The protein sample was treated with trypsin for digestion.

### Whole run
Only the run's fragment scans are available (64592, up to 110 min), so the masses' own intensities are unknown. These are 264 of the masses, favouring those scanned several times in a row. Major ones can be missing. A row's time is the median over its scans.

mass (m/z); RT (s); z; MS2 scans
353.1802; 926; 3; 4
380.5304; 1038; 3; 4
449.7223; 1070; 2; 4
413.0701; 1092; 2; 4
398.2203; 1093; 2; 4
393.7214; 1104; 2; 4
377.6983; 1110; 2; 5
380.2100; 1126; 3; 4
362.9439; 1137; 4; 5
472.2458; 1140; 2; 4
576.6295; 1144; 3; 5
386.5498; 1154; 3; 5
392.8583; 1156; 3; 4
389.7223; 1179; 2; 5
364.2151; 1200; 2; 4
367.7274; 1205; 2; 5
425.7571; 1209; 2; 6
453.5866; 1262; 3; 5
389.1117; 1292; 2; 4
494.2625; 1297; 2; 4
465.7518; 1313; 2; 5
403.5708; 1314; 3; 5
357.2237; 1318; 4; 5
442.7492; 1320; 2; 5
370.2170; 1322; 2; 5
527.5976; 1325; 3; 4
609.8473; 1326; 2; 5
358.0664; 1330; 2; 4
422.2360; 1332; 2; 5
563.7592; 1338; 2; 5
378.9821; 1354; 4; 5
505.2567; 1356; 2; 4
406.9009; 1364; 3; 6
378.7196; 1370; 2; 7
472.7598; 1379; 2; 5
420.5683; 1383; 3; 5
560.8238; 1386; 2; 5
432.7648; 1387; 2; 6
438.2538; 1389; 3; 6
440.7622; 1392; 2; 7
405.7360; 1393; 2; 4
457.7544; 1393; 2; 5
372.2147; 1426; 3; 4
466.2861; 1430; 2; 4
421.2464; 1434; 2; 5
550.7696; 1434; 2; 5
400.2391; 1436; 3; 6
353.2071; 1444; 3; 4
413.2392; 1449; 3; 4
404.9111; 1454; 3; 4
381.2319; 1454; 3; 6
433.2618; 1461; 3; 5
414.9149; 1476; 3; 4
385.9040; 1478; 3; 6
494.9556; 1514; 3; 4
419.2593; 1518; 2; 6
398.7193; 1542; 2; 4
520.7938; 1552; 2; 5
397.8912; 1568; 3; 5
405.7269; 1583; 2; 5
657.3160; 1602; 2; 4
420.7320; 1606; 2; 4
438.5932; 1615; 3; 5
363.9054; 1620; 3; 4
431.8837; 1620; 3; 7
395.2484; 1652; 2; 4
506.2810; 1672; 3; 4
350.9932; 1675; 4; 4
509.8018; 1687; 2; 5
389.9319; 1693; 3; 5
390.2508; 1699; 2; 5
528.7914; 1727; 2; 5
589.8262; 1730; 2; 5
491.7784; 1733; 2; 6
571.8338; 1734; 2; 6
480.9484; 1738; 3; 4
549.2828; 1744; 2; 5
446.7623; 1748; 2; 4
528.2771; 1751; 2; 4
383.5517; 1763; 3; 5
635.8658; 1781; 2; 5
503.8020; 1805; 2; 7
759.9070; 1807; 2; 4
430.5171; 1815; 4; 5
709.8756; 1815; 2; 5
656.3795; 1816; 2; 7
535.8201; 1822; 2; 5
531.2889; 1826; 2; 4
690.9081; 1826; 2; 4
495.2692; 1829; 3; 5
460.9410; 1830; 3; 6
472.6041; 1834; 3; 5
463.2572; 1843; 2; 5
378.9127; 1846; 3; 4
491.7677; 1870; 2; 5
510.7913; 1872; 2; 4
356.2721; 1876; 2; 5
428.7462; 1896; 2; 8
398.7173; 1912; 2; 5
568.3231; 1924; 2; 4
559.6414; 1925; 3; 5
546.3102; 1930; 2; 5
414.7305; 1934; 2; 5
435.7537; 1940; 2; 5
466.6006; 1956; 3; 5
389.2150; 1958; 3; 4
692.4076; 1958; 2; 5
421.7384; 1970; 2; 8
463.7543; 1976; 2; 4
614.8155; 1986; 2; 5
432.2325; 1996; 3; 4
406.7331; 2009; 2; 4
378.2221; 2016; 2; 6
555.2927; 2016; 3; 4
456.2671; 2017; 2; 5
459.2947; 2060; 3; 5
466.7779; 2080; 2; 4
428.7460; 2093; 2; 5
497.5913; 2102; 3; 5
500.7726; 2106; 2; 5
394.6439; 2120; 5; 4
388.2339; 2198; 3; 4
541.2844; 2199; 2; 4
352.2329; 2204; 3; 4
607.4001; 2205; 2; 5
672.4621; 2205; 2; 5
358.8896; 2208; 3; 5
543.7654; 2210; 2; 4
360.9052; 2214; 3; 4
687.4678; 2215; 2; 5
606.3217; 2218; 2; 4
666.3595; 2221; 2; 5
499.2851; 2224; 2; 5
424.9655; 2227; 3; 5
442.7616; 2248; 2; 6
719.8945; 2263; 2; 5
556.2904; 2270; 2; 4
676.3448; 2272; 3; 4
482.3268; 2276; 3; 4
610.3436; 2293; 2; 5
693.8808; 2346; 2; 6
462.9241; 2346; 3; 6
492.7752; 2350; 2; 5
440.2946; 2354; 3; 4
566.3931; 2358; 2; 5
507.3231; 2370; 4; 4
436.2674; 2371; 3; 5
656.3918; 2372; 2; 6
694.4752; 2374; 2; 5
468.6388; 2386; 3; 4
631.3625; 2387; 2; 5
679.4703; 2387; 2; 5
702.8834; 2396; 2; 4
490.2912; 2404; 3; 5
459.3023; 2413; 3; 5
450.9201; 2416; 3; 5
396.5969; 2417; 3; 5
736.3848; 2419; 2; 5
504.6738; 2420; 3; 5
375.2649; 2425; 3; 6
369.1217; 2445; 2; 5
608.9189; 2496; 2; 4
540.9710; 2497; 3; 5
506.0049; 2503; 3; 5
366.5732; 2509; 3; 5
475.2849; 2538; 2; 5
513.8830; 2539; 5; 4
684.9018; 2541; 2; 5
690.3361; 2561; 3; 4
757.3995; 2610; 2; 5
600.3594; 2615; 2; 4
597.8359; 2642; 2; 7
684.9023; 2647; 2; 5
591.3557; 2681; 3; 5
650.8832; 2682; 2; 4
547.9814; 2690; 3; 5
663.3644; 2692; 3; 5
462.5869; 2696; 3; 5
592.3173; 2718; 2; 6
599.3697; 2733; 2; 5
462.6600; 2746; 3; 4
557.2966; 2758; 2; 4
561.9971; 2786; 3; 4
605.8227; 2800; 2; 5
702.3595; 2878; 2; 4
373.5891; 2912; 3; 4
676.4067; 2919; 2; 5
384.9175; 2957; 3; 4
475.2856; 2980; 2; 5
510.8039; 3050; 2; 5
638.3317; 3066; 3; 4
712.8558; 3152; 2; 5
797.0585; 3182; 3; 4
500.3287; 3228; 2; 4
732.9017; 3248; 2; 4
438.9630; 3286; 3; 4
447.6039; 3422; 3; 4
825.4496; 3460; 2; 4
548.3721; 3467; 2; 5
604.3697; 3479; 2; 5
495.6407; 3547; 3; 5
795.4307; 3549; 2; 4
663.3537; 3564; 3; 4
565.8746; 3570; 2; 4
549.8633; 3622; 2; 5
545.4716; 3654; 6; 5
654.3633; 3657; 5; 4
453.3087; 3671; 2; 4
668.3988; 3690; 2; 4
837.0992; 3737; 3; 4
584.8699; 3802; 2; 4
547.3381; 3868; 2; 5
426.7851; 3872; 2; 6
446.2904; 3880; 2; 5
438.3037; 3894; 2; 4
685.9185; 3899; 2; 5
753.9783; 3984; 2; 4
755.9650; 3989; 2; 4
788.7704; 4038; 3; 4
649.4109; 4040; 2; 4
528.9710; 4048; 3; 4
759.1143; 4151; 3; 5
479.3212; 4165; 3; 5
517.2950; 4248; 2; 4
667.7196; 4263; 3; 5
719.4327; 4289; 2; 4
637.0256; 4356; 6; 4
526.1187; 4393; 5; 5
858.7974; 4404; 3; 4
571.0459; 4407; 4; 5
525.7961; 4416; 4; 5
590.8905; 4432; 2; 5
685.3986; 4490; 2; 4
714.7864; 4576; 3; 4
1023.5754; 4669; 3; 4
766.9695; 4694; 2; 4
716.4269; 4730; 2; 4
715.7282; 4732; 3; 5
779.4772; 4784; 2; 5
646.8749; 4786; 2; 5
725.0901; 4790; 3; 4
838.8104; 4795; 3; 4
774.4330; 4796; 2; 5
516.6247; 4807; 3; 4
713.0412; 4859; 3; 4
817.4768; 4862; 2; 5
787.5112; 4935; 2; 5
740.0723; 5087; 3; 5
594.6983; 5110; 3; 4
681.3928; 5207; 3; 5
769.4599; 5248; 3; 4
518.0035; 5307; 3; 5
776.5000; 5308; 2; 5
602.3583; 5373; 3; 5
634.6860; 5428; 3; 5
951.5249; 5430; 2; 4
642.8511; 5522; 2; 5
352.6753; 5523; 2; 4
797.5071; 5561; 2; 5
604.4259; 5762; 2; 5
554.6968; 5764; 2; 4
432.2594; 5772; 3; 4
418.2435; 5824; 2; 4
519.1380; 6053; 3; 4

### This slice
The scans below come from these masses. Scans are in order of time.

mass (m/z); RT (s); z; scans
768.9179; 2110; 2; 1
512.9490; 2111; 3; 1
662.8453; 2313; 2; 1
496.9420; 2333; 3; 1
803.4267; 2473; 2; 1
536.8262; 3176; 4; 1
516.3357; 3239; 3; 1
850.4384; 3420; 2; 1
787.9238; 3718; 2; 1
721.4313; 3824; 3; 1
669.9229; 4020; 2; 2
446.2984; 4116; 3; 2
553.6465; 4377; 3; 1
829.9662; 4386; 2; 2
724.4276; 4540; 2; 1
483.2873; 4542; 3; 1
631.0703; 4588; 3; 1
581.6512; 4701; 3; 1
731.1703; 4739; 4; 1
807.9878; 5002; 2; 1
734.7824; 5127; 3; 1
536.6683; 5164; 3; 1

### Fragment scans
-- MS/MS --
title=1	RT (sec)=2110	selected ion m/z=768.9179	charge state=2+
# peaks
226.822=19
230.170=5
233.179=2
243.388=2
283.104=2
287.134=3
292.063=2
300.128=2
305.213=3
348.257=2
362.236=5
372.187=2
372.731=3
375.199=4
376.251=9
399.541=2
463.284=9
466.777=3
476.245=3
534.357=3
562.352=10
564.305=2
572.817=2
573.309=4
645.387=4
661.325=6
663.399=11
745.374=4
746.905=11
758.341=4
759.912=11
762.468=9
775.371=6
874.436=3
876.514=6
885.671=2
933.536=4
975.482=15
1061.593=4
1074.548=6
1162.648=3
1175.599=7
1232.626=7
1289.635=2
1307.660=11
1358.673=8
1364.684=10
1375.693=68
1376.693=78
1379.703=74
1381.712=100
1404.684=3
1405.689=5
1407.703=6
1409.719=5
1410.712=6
Explained peaks: y3 +AER 375.20, y4 +T 476.25, y6 +GQ 661.33, y7 +N 775.37, y8 +V 874.44, y9 +T 975.48, y10 +V 1074.55, y11 +T 1175.60, b1 +(tmtpro)-G 362.24, b2 +T 463.28, b3 +V 562.35, b4 +T 663.40, b5 +V 762.47, b6 +N 876.51, b7 +G 933.54, b8 +Q 1061.59, b9 +T 1162.65, y2-NH3 287.13, y7-NH3 758.34, b4-H2O 645.39, a3 534.36, parent-H2O^2 759.91, internal NGQ 300.13, internal TVNG 372.19, intact tag 305.21
Best hit: (tmtpro)-GTVTVNGQTAER
Confidence in the match: secure, 99%
Could also be: nothing close

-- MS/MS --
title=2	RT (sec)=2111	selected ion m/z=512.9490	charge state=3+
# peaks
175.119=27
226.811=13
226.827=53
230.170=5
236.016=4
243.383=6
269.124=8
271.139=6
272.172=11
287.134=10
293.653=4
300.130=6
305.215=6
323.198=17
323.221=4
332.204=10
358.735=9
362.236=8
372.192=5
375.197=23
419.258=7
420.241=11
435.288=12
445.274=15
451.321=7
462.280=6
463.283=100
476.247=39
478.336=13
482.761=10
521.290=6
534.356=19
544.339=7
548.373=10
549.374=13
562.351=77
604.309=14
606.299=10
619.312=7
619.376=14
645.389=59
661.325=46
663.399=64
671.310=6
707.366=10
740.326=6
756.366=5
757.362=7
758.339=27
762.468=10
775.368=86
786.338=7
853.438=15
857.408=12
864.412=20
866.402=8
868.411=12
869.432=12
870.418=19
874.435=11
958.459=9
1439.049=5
The same neutral mass as scan 1, in a different charge state and at about the same time. Recurring here: that scan's b3, b4, b5, y3, y4, y6, y7 and y8.
Explained peaks: y1 +R 175.12, y3 +AE 375.20, y4 +T 476.25, y5 +Q 604.31, y6 +G 661.33, y7 +N 775.37, y8 +V 874.44, b1 +(tmtpro)-G 362.24, b2 +T 463.28, b3 +V 562.35, b4 +T 663.40, b5 +V 762.47, y2-NH3 287.13, y5-H2O^2 293.65, y7-H2O 757.36, y7-NH3 758.34, y8-NH3 857.41, y9-NH3 958.46, b2-H2O 445.27, b3-H2O 544.34, b4-H2O 645.39, a2 435.29, a3 534.36, internal VNG 271.14, internal NGQ 300.13, intact tag 305.22
Best hit: (tmtpro)-GTVTVNGQTAER
Confidence in the match: secure, 99%
Could also be: nothing close

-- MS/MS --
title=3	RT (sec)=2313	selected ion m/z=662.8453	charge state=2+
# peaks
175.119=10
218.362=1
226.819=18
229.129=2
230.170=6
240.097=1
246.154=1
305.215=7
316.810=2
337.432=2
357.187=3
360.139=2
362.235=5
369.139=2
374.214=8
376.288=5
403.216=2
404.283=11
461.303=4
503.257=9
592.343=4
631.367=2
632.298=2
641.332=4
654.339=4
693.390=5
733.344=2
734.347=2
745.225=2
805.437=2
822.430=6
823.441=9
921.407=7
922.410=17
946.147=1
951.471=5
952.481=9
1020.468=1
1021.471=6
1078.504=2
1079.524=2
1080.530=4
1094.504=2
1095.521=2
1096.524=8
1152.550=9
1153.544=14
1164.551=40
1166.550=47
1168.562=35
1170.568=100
Explained peaks: y1 +R 175.12, y2 +A 246.15, y3 +Q 374.21, y4 +E 503.26, y5 +E 632.30, y6 +T 733.34, y8 +GM 921.41, b1 +(tmtpro)-V 404.28, b2 +G 461.30, b3 +M 592.34, b4 +T 693.39, b5 +E 822.43, b6 +E 951.47, b7 +Q 1079.52, y2-NH3 229.13, y3-NH3 357.19, a1 376.29, intact tag 305.22
Best hit: (tmtpro)-VGMTEEQAR
Confidence in the match: secure, 99%
Could also be: nothing close

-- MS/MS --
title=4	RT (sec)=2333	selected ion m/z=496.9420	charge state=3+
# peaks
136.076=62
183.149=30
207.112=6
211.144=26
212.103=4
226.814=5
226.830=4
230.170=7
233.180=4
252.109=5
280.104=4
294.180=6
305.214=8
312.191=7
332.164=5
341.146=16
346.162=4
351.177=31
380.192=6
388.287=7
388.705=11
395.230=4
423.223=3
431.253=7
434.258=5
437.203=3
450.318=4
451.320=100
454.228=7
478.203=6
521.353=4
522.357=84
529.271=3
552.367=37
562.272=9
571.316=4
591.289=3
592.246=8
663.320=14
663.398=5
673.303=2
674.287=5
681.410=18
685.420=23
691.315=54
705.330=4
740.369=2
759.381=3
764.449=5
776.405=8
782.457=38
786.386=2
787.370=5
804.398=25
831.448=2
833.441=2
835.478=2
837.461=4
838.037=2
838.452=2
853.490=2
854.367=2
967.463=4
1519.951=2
Explained peaks: y1 +K(tmtpro) 451.32, y2 +A 522.36, y3 +Y 685.42, b3 +VNH 351.18, b5 +PN 562.27, b6 +E 691.32, b6^2 346.16, b7 +L 804.40, b8 +Y 967.46, b6-H2O 673.30, b6-NH3 674.29, b7-H2O 786.39, b7-NH3 787.37, a6 663.32, a7 776.41, internal PN 212.10, internal NH 252.11, internal PNE 341.15, internal PNEL 454.23, internal HPNE 478.20, imm Y 136.08, intact tag 305.21
Best hit: VNHPNELYAK(tmtpro)
Confidence in the match: secure, 99%
Could also be: nothing close

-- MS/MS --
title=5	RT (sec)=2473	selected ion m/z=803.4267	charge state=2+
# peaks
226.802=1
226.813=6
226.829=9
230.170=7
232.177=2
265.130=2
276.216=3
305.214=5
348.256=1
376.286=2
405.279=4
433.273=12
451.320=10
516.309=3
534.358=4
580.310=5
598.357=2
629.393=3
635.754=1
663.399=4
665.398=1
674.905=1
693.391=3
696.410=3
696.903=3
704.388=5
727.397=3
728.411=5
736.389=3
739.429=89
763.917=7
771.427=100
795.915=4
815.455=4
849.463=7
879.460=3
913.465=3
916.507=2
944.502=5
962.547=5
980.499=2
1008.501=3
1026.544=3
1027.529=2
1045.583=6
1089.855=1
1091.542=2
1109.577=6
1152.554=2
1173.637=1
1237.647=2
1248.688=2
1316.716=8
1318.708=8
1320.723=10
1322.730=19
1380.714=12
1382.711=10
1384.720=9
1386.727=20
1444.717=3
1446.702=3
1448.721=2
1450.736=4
Explained peaks: y1 +K(tmtpro) 451.32, y2 +M(ox) 598.36, y3 +E 727.40, y5 +GE 913.47, y6 +L 1026.54, b1 +(tmtpro)-Q 433.27, b2 +M(ox) 580.31, b3 +L 693.39, b5 +GE 879.46, b6 +E 1008.50, y2-CH4SO 534.36, y3-CH4SO 663.40, y5-CH4SO 849.46, y6-CH4SO 962.55, y7-CH4SO 1109.58, b2-CH4SO 516.31, b3-CH4SO 629.39, b5-CH4SO 815.46, b6-CH4SO 944.50, b7-CH4SO 1091.54, a1 405.28, a3 665.40, a6 980.50, parent-CH4SO^2 771.43, intact tag 305.21
Best hit: (tmtpro)-QM(ox)LGEEM(ox)K(tmtpro)
Confidence in the match: probable, 90%
Could also be: nothing close

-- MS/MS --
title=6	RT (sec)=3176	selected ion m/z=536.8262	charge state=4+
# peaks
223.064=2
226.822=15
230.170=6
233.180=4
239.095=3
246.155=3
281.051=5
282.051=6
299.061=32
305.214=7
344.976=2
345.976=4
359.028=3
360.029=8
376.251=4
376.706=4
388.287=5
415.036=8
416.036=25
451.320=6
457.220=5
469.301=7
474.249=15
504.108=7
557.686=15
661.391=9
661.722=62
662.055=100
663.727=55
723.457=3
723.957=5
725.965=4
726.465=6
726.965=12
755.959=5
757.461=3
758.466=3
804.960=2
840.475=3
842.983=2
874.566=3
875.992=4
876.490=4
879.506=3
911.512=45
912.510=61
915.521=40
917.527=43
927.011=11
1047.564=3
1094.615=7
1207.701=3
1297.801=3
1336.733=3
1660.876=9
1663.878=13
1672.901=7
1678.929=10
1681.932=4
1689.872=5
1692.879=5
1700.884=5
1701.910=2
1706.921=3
Explained peaks: y2 +AR 246.16, y4 +PM 474.25, y7 +GMK(tmtpro) 1094.62, y8 +L 1207.70, y9 +E 1336.73, b1 +(tmtpro)-A 376.25, b3^2 +K(tmtpro)E 469.30, b7^3 557.69, y4-NH3 457.22, intact tag 305.21
Best hit: (tmtpro)-AK(tmtpro)ELGMK(tmtpro)PMAR
Confidence in the match: probable, 90%
Could also be: nothing close

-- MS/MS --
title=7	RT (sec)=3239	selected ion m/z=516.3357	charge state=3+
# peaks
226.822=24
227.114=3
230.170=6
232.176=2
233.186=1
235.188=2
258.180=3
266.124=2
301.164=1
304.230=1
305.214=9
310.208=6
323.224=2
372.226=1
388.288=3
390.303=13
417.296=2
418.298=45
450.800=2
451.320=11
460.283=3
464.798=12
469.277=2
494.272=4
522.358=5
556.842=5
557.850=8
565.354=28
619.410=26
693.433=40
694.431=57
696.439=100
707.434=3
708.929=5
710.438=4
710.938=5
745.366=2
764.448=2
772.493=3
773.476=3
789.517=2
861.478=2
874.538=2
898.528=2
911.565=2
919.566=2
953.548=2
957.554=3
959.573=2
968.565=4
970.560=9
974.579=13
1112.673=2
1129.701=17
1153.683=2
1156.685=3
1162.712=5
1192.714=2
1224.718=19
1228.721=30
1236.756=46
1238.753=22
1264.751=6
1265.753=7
Explained peaks: y1 +K(tmtpro) 451.32, y2 +A 522.36, y3 +P 619.41, y3^2 310.21, y6 +GSR 919.57, y6^2 460.28, y8 +PL 1129.70, y8^2 565.35, b1 +(tmtpro)-L 418.30, b5 772.49, b6^2 +R 464.80, y8-NH3 1112.67, y8-NH3^2 556.84, b6-NH3 911.57, a1 390.30, internal GSR 301.16, intact tag 305.21
Best hit: (tmtpro)-LPLGSRPAK(tmtpro)
Confidence in the match: secure, 99%
Could also be: nothing close

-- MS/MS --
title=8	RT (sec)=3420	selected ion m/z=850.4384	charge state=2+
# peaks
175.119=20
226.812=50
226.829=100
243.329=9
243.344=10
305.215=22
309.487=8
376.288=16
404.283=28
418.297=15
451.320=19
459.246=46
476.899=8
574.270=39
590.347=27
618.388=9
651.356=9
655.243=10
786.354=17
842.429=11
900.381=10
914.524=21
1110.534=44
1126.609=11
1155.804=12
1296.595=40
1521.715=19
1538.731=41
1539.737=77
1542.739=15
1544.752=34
Explained peaks: y1 +R 175.12, y3 +FH 459.25, y4 +D 574.27, y6 +PD 786.35, y9 +PLN 1110.53, y11 +GE 1296.60, b1 +(tmtpro)-V 404.28, b3 +GE 590.35, b6 +PLN 914.52, b8 +PD 1126.61, a1 376.29, intact tag 305.22
Best hit: (tmtpro)-VGEPLNPDDFHR
Confidence in the match: secure, 99%
Could also be: nothing close

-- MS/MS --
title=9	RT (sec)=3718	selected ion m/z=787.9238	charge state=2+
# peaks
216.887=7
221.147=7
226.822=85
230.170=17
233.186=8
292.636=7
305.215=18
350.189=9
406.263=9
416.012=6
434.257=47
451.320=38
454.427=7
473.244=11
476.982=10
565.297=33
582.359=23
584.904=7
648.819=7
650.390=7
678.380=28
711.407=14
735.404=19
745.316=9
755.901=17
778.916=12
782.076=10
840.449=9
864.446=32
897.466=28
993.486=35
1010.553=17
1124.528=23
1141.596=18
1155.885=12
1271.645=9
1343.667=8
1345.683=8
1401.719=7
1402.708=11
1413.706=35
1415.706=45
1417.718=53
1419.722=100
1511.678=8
Explained peaks: y1 +K(tmtpro) 451.32, y2 +M 582.36, y3 +E 711.41, y4 +E 840.45, y5 +G 897.47, y6 +L 1010.55, y7 +M 1141.60, b1 +(tmtpro)-Q(deam) 434.26, b2 +M 565.30, b3 +L 678.38, b4 +G 735.40, b5 +E 864.45, b6 +E 993.49, b7 +M 1124.53, a1 406.26, a3 650.39, parent-H2O^2 778.92, intact tag 305.22
Best hit: (tmtpro)-Q(deam)MLGEEMK(tmtpro)
Confidence in the match: secure, 99%
Could also be: nothing close

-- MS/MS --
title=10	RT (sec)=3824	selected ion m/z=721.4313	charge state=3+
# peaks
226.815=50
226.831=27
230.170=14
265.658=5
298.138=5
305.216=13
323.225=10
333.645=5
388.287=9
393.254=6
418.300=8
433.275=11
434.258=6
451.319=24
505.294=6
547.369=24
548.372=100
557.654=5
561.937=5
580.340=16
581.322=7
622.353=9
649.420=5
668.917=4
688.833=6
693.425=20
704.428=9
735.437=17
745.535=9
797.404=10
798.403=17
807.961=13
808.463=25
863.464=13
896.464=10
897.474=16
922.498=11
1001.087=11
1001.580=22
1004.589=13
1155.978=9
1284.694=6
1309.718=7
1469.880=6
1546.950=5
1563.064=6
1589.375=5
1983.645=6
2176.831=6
Explained peaks: y1 +K(tmtpro) 451.32, y2 +P 548.37, y8^2 735.44, b1 +(tmtpro)-Q 433.28, b2 +F 580.34, b3 +L 693.43, b7^2 668.92, b9^2 +YD 807.96, internal PGGK(tmtpro)YD 922.50, intact tag 305.22, b9^2 iso1 808.46
Best hit: (tmtpro)-QFLPGGK(tmtpro)YDPK(tmtpro)
Confidence in the match: probable, 90%
Could also be: nothing close

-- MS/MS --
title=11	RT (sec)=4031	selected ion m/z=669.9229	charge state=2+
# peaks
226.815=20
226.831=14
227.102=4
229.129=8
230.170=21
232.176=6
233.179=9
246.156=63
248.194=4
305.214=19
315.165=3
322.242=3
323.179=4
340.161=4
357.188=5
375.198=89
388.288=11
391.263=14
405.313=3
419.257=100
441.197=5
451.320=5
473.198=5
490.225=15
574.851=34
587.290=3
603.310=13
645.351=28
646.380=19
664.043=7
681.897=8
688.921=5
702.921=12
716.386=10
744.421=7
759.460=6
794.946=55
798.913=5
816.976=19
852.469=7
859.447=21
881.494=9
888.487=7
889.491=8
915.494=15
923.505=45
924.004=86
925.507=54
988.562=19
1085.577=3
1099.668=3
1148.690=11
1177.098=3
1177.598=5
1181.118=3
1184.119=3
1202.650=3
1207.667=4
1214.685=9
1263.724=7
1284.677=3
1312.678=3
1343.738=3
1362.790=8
Explained peaks: -
Best hit: no peptide assigned
Several fragments fit a peptide of similar m/z: (tmtpro)-NPEVDK(tmtpro)LIDEAR (3+, m/z 669.72): y2 246.16, y3 375.20, y4 490.23, y5 603.31, b3 645.35, b4 744.42, b5 859.45, y7 1148.69, y8 1263.72, y9 1362.79

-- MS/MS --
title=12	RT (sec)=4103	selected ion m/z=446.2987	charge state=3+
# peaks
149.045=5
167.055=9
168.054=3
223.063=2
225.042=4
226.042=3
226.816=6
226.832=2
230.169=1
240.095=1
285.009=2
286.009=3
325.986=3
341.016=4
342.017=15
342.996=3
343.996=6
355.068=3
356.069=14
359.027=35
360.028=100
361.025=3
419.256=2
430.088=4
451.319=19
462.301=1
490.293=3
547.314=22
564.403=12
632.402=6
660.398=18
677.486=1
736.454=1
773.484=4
Explained peaks: y1 +K(tmtpro) 451.32, y2 +L 564.40, y3 +L 677.49, b2 +(tmtpro)-GG 419.26, b3 +A 490.29, b4 +G 547.31, b5 +L 660.40, b6 +L 773.48, a3 462.30, a5 632.40
Best hit: (tmtpro)-GGAGLLLK(tmtpro)
Confidence in the match: secure, 99%
Could also be: nothing close

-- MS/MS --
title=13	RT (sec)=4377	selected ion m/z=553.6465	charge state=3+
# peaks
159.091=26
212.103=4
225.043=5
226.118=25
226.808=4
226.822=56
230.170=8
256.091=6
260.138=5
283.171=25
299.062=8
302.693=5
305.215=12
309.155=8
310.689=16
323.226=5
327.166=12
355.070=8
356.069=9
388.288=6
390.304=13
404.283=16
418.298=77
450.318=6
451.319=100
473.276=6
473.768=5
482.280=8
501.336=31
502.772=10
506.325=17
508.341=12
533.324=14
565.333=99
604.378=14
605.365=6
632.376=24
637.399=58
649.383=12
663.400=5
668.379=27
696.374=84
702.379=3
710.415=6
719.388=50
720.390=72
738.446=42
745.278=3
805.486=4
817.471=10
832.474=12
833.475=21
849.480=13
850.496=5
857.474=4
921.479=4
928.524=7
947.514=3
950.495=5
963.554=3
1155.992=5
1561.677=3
Explained peaks: y1 +K(tmtpro) 451.32, y2 +W 637.40, y3 +T 738.45, y5 +PQ 963.55, y5^2 482.28, b1 +(tmtpro)-I 418.30, b2 +M(ox) 565.33, b3 +M 696.37, b5 +PQ 921.48, y2-NH3^2 310.69, y4-NH3 849.48, y5-H2O^2 473.28, y5-NH3^2 473.77, b2-CH4SO 501.34, b3-CH4SO 632.38, a1 390.30, a3 668.38, internal PQ 226.12, internal PQT-H2O 309.16, internal PQT 327.17, imm W 159.09, intact tag 305.22
Best hit: (tmtpro)-IM(ox)MPQTWK(tmtpro)
Confidence in the match: secure, 99%
Could also be: nothing close

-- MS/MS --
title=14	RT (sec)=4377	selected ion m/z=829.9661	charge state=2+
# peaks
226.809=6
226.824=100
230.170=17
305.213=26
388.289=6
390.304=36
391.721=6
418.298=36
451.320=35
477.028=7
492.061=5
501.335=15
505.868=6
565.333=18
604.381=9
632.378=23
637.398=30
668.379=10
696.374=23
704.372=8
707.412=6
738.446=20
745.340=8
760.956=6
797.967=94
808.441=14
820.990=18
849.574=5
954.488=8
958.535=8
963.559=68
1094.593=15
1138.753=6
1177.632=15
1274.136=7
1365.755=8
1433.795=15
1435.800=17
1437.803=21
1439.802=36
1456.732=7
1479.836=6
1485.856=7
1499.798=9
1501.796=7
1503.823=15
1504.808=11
The same neutral mass as scan 13, in a different charge state and at about the same time. Shared peaks include scan 13's b1, b2, b3, y1, y2, y3 and y5.
Explained peaks: y1 +K(tmtpro) 451.32, y2 +W 637.40, y3 +T 738.45, y5 +PQ 963.56, y6 +M 1094.59, b1 +(tmtpro)-I 418.30, b2 +M(ox) 565.33, b3 +M 696.37, y7-CH4SO 1177.63, b2-CH4SO 501.34, b3-CH4SO 632.38, b6-CH4SO 958.54, a1 390.30, a3 668.38, parent-CH4SO^2 797.97, intact tag 305.21
Best hit: (tmtpro)-IM(ox)MPQTWK(tmtpro)
Confidence in the match: secure, 99%
Could also be: nothing close

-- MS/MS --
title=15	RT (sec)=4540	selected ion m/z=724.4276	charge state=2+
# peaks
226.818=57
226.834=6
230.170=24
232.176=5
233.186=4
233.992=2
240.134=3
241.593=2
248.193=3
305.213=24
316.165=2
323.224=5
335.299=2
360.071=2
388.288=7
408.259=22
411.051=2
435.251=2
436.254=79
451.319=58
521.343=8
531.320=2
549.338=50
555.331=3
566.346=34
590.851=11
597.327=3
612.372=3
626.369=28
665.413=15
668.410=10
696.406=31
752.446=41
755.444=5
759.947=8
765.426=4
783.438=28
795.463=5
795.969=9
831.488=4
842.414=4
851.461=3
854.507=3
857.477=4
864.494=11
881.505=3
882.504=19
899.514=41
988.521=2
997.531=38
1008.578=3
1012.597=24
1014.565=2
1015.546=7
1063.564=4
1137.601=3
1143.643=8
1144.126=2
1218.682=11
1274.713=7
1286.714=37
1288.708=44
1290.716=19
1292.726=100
Explained peaks: y1 +K(tmtpro) 451.32, y2 +D 566.35, y3 +V 665.41, y4 +S 752.45, y5 +F 899.51, y6 +I 1012.60, b1 +(tmtpro)-M 436.25, b2 +I 549.34, b3 +F 696.41, b4 +S 783.44, b5 +V 882.50, b6 +D 997.53, y5-H2O 881.51, b4-H2O 765.43, b5-H2O 864.49, a1 408.26, a2 521.34, a3 668.41, a4 755.44, a5 854.51, intact tag 305.21
Best hit: (tmtpro)-MIFSVDK(tmtpro)
Confidence in the match: secure, 99%
Could also be: nothing close

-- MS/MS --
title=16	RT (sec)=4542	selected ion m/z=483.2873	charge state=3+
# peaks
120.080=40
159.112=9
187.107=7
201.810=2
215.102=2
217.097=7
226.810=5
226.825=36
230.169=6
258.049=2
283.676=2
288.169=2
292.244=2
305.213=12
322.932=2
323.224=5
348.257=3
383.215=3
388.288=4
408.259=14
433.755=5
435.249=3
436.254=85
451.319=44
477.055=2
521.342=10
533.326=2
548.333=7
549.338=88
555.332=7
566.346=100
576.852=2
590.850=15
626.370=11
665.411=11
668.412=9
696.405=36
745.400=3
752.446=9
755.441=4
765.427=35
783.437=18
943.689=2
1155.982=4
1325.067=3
Same neutral mass as scan 15, in a different charge state and at about the same time. The peaks in common include that scan's b1, b2, b3, b4, y1, y2, y3 and y4.
Explained peaks: y1 +K(tmtpro) 451.32, y2 +D 566.35, y2^2 283.68, y3 +V 665.41, y4 +S 752.45, b1 +(tmtpro)-M 436.25, b2 +I 549.34, b3 +F 696.41, b4 +S 783.44, y2-H2O 548.33, b4-H2O 765.43, a1 408.26, a2 521.34, a3 668.41, a4 755.44, internal SV-CO 159.11, internal SV 187.11, internal VD 215.10, imm F 120.08, intact tag 305.21
Best hit: (tmtpro)-MIFSVDK(tmtpro)
Confidence in the match: secure, 99%
Could also be: nothing close

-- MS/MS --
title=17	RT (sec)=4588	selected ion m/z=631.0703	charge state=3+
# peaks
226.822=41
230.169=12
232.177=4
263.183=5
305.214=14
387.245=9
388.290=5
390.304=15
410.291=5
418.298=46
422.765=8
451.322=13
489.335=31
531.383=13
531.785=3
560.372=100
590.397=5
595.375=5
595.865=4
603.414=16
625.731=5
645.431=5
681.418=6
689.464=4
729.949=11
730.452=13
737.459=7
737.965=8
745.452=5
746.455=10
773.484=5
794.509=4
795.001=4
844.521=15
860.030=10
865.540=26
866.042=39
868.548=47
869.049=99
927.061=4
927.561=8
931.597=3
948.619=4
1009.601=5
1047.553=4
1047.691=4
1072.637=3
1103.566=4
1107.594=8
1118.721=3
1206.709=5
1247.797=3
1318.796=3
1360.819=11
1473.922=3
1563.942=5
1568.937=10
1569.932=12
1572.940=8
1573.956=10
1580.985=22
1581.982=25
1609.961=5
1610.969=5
Explained peaks: y1 +K(tmtpro) 451.32, y4^2 +IVR 410.29, y5 +E 948.62, y6 +V 1047.69, y7 +A 1118.72, y9 +NQ 1360.82, y10 +I 1473.92, y10^2 737.46, b1 +(tmtpro)-L 418.30, b2 +I 531.38, b3 +N 645.43, b4 +Q 773.48, b5 +A 844.52, b7 +VE 1072.64, y2-NH3 590.40, y3-NH3 689.46, y5-NH3 931.60, a1 390.30, intact tag 305.21, y10^2 iso1 737.97
Best hit: (tmtpro)-LINQAVEIVRK(tmtpro)
Confidence in the match: secure, 99%
Could also be: nothing close

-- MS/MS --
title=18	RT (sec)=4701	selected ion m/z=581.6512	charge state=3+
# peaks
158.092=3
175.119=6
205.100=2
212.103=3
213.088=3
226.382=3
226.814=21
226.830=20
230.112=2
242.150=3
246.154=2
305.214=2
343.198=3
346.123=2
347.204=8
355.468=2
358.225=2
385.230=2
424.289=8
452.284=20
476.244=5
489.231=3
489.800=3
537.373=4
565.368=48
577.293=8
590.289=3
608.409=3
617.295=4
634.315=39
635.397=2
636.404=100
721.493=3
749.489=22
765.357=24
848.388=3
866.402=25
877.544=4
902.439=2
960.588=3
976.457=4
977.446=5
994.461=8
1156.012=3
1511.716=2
Explained peaks: y1 +R 175.12, y2 +A 246.15, y3 +T 347.20, y4 +E 476.24, y5 +T 577.29, y6 +G 634.32, y7 +M 765.36, y8 +T 866.40, y9 +Q 994.46, b1 +(tmtpro)-F 452.28, b2 +L 565.37, b3 +A 636.40, b4 +L 749.49, b5 +Q 877.54, y1-NH3 158.09, y4-NH3^2 230.11, y6-NH3 617.30, y8-H2O 848.39, y9-H2O 976.46, b6-H2O 960.59, a1 424.29, a2 537.37, a3 608.41, a4 721.49, internal LQ 242.15, internal LQT 343.20, intact tag 305.21
Best hit: (tmtpro)-FLALQTMGTETAR
Confidence in the match: secure, 99%
Could also be: nothing close

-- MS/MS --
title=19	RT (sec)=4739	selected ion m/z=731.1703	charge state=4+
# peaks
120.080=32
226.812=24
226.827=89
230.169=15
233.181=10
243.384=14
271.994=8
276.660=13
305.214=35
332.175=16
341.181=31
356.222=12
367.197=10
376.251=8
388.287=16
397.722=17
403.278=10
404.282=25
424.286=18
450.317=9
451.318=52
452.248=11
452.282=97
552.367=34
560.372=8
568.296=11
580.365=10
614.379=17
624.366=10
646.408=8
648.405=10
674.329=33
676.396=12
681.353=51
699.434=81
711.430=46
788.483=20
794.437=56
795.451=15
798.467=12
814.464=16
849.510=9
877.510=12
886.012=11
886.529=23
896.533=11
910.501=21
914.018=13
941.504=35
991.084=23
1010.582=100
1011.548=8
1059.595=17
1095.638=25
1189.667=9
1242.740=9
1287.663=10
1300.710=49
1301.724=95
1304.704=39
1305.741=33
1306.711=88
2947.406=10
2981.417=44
Explained peaks: y1 +K(tmtpro) 451.32, y2 +Y 614.38, y3 +P 711.43, y3^2 356.22, y4 +S 798.47, y7 +PSL 1095.64, y10^2 +NEK(tmtpro) 886.01, y12^2 +PL 991.08, b1 +(tmtpro)-M(ox) 452.25, b3 +TQ 681.35, b4 +L 794.44, b5 +F 941.50, b10^2 914.02, b5-CH4SO 877.51, internal NEK(tmtpro) 676.40, internal PLNEK(tmtpro) 886.53, imm F 120.08, intact tag 305.21
Best hit: (tmtpro)-M(ox)TQLFPLNEK(tmtpro)PSLSPYK(tmtpro)
Confidence in the match: secure, 99%
Could also be: nothing close

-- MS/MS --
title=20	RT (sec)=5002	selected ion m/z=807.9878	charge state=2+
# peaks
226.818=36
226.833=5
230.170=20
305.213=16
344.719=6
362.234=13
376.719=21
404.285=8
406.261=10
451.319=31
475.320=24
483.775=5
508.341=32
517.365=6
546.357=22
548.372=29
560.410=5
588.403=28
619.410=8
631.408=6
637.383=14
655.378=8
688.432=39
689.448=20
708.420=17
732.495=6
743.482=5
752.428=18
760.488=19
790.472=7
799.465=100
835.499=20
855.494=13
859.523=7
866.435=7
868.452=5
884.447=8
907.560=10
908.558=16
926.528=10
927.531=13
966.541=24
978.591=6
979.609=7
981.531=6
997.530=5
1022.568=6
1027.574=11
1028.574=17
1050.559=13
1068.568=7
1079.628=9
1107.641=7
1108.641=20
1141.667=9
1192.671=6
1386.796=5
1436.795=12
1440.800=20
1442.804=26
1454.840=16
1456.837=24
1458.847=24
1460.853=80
Explained peaks: y1 +K(tmtpro) 451.32, y2 +G 508.34, y3 +E 637.38, y4 +A 708.42, y5 +F 855.49, y6 +A 926.53, y7 +T 1027.57, b1 +(tmtpro)-G 362.23, b2 +L 475.32, b3 +L 588.40, b4 +T 689.45, b5 +A 760.49, b6 +F 907.56, b7 +A 978.59, b8 +E 1107.64, a3 560.41, a5 732.50, intact tag 305.21
Best hit: (tmtpro)-GLLTAFAEGK(tmtpro)
Confidence in the match: secure, 99%
Could also be: nothing close

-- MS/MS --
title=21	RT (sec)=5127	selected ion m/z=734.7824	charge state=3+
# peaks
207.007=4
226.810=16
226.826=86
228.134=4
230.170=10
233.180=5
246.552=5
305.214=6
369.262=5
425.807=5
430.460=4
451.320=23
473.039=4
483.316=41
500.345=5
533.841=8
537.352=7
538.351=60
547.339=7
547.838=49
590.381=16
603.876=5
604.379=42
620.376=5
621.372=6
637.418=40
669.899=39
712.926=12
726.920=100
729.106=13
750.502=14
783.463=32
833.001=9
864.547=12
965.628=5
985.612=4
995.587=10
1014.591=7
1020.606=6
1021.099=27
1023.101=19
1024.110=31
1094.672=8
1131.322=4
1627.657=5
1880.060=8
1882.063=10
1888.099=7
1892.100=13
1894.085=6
Explained peaks: y1 +K(tmtpro) 451.32, y2 +S 538.35, y3 +V 637.42, y4 +L 750.50, y5 +N 864.55, y6 +M 995.59, b1^2 +(tmtpro)-K(tmtpro) 369.26, b2^2 +I 425.81, b3 +D 965.63, b3^2 483.32, b4 +E 1094.67, b4^2 547.84, b5^2 +I 604.38, b6^2 +M 669.90, b7^2 +N 726.92, b8^2 +L 783.46, b9^2 +V 833.00, parent-NH3^3 729.11, internal NL 228.13, intact tag 305.21
Best hit: (tmtpro)-K(tmtpro)IDEIMNLVSK(tmtpro)
Confidence in the match: secure, 99%
Could also be: nothing close

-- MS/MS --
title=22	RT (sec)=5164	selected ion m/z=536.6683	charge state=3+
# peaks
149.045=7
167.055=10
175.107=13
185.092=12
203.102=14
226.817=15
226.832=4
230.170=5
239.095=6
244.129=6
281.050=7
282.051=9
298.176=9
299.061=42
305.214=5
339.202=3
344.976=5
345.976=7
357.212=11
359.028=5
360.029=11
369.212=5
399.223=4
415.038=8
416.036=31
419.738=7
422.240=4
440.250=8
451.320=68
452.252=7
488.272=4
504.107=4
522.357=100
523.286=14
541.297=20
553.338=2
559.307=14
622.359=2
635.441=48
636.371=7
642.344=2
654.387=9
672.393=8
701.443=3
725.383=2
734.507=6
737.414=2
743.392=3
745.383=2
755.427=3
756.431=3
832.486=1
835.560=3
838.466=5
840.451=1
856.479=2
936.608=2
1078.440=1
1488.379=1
Explained peaks: y1 +K(tmtpro) 451.32, y2 +A 522.36, y3 +L 635.44, y4 +V 734.51, y5 +T 835.56, y6 +T 936.61, b2 +TT 203.10, b5 +LTA 488.27, b6 +A 559.31, b7 +I 672.39, b2-H2O 185.09, b3-H2O 298.18, b4-H2O 399.22, b6-H2O 541.30, b7-H2O 654.39, b8-H2O 755.43, b9-H2O 856.48, a2 175.11, internal TAA 244.13, internal LTAA 357.21, intact tag 305.21
Best hit: TTLTAAITTVLAK(tmtpro)
Confidence in the match: secure, 99%
Could also be: nothing close

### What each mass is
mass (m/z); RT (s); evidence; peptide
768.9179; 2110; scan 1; (tmtpro)-GTVTVNGQTAER
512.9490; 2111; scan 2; (tmtpro)-GTVTVNGQTAER
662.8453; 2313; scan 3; (tmtpro)-VGMTEEQAR
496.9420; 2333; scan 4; VNHPNELYAK(tmtpro)
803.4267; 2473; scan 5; (tmtpro)-QM(ox)LGEEM(ox)K(tmtpro)
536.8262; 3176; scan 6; (tmtpro)-AK(tmtpro)ELGMK(tmtpro)PMAR
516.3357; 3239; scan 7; (tmtpro)-LPLGSRPAK(tmtpro)
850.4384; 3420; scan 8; (tmtpro)-VGEPLNPDDFHR
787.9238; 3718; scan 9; (tmtpro)-Q(deam)MLGEEMK(tmtpro)
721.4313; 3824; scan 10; (tmtpro)-QFLPGGK(tmtpro)YDPK(tmtpro)
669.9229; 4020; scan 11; no label
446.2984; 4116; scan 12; (tmtpro)-GGAGLLLK(tmtpro)
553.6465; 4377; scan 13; (tmtpro)-IM(ox)MPQTWK(tmtpro)
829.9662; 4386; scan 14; (tmtpro)-IM(ox)MPQTWK(tmtpro)
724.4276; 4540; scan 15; (tmtpro)-MIFSVDK(tmtpro)
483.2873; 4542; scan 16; (tmtpro)-MIFSVDK(tmtpro)
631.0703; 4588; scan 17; (tmtpro)-LINQAVEIVRK(tmtpro)
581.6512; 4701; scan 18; (tmtpro)-FLALQTMGTETAR
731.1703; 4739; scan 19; (tmtpro)-M(ox)TQLFPLNEK(tmtpro)PSLSPYK(tmtpro)
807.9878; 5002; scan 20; (tmtpro)-GLLTAFAEGK(tmtpro)
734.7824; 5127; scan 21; (tmtpro)-K(tmtpro)IDEIMNLVSK(tmtpro)
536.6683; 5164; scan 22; TTLTAAITTVLAK(tmtpro)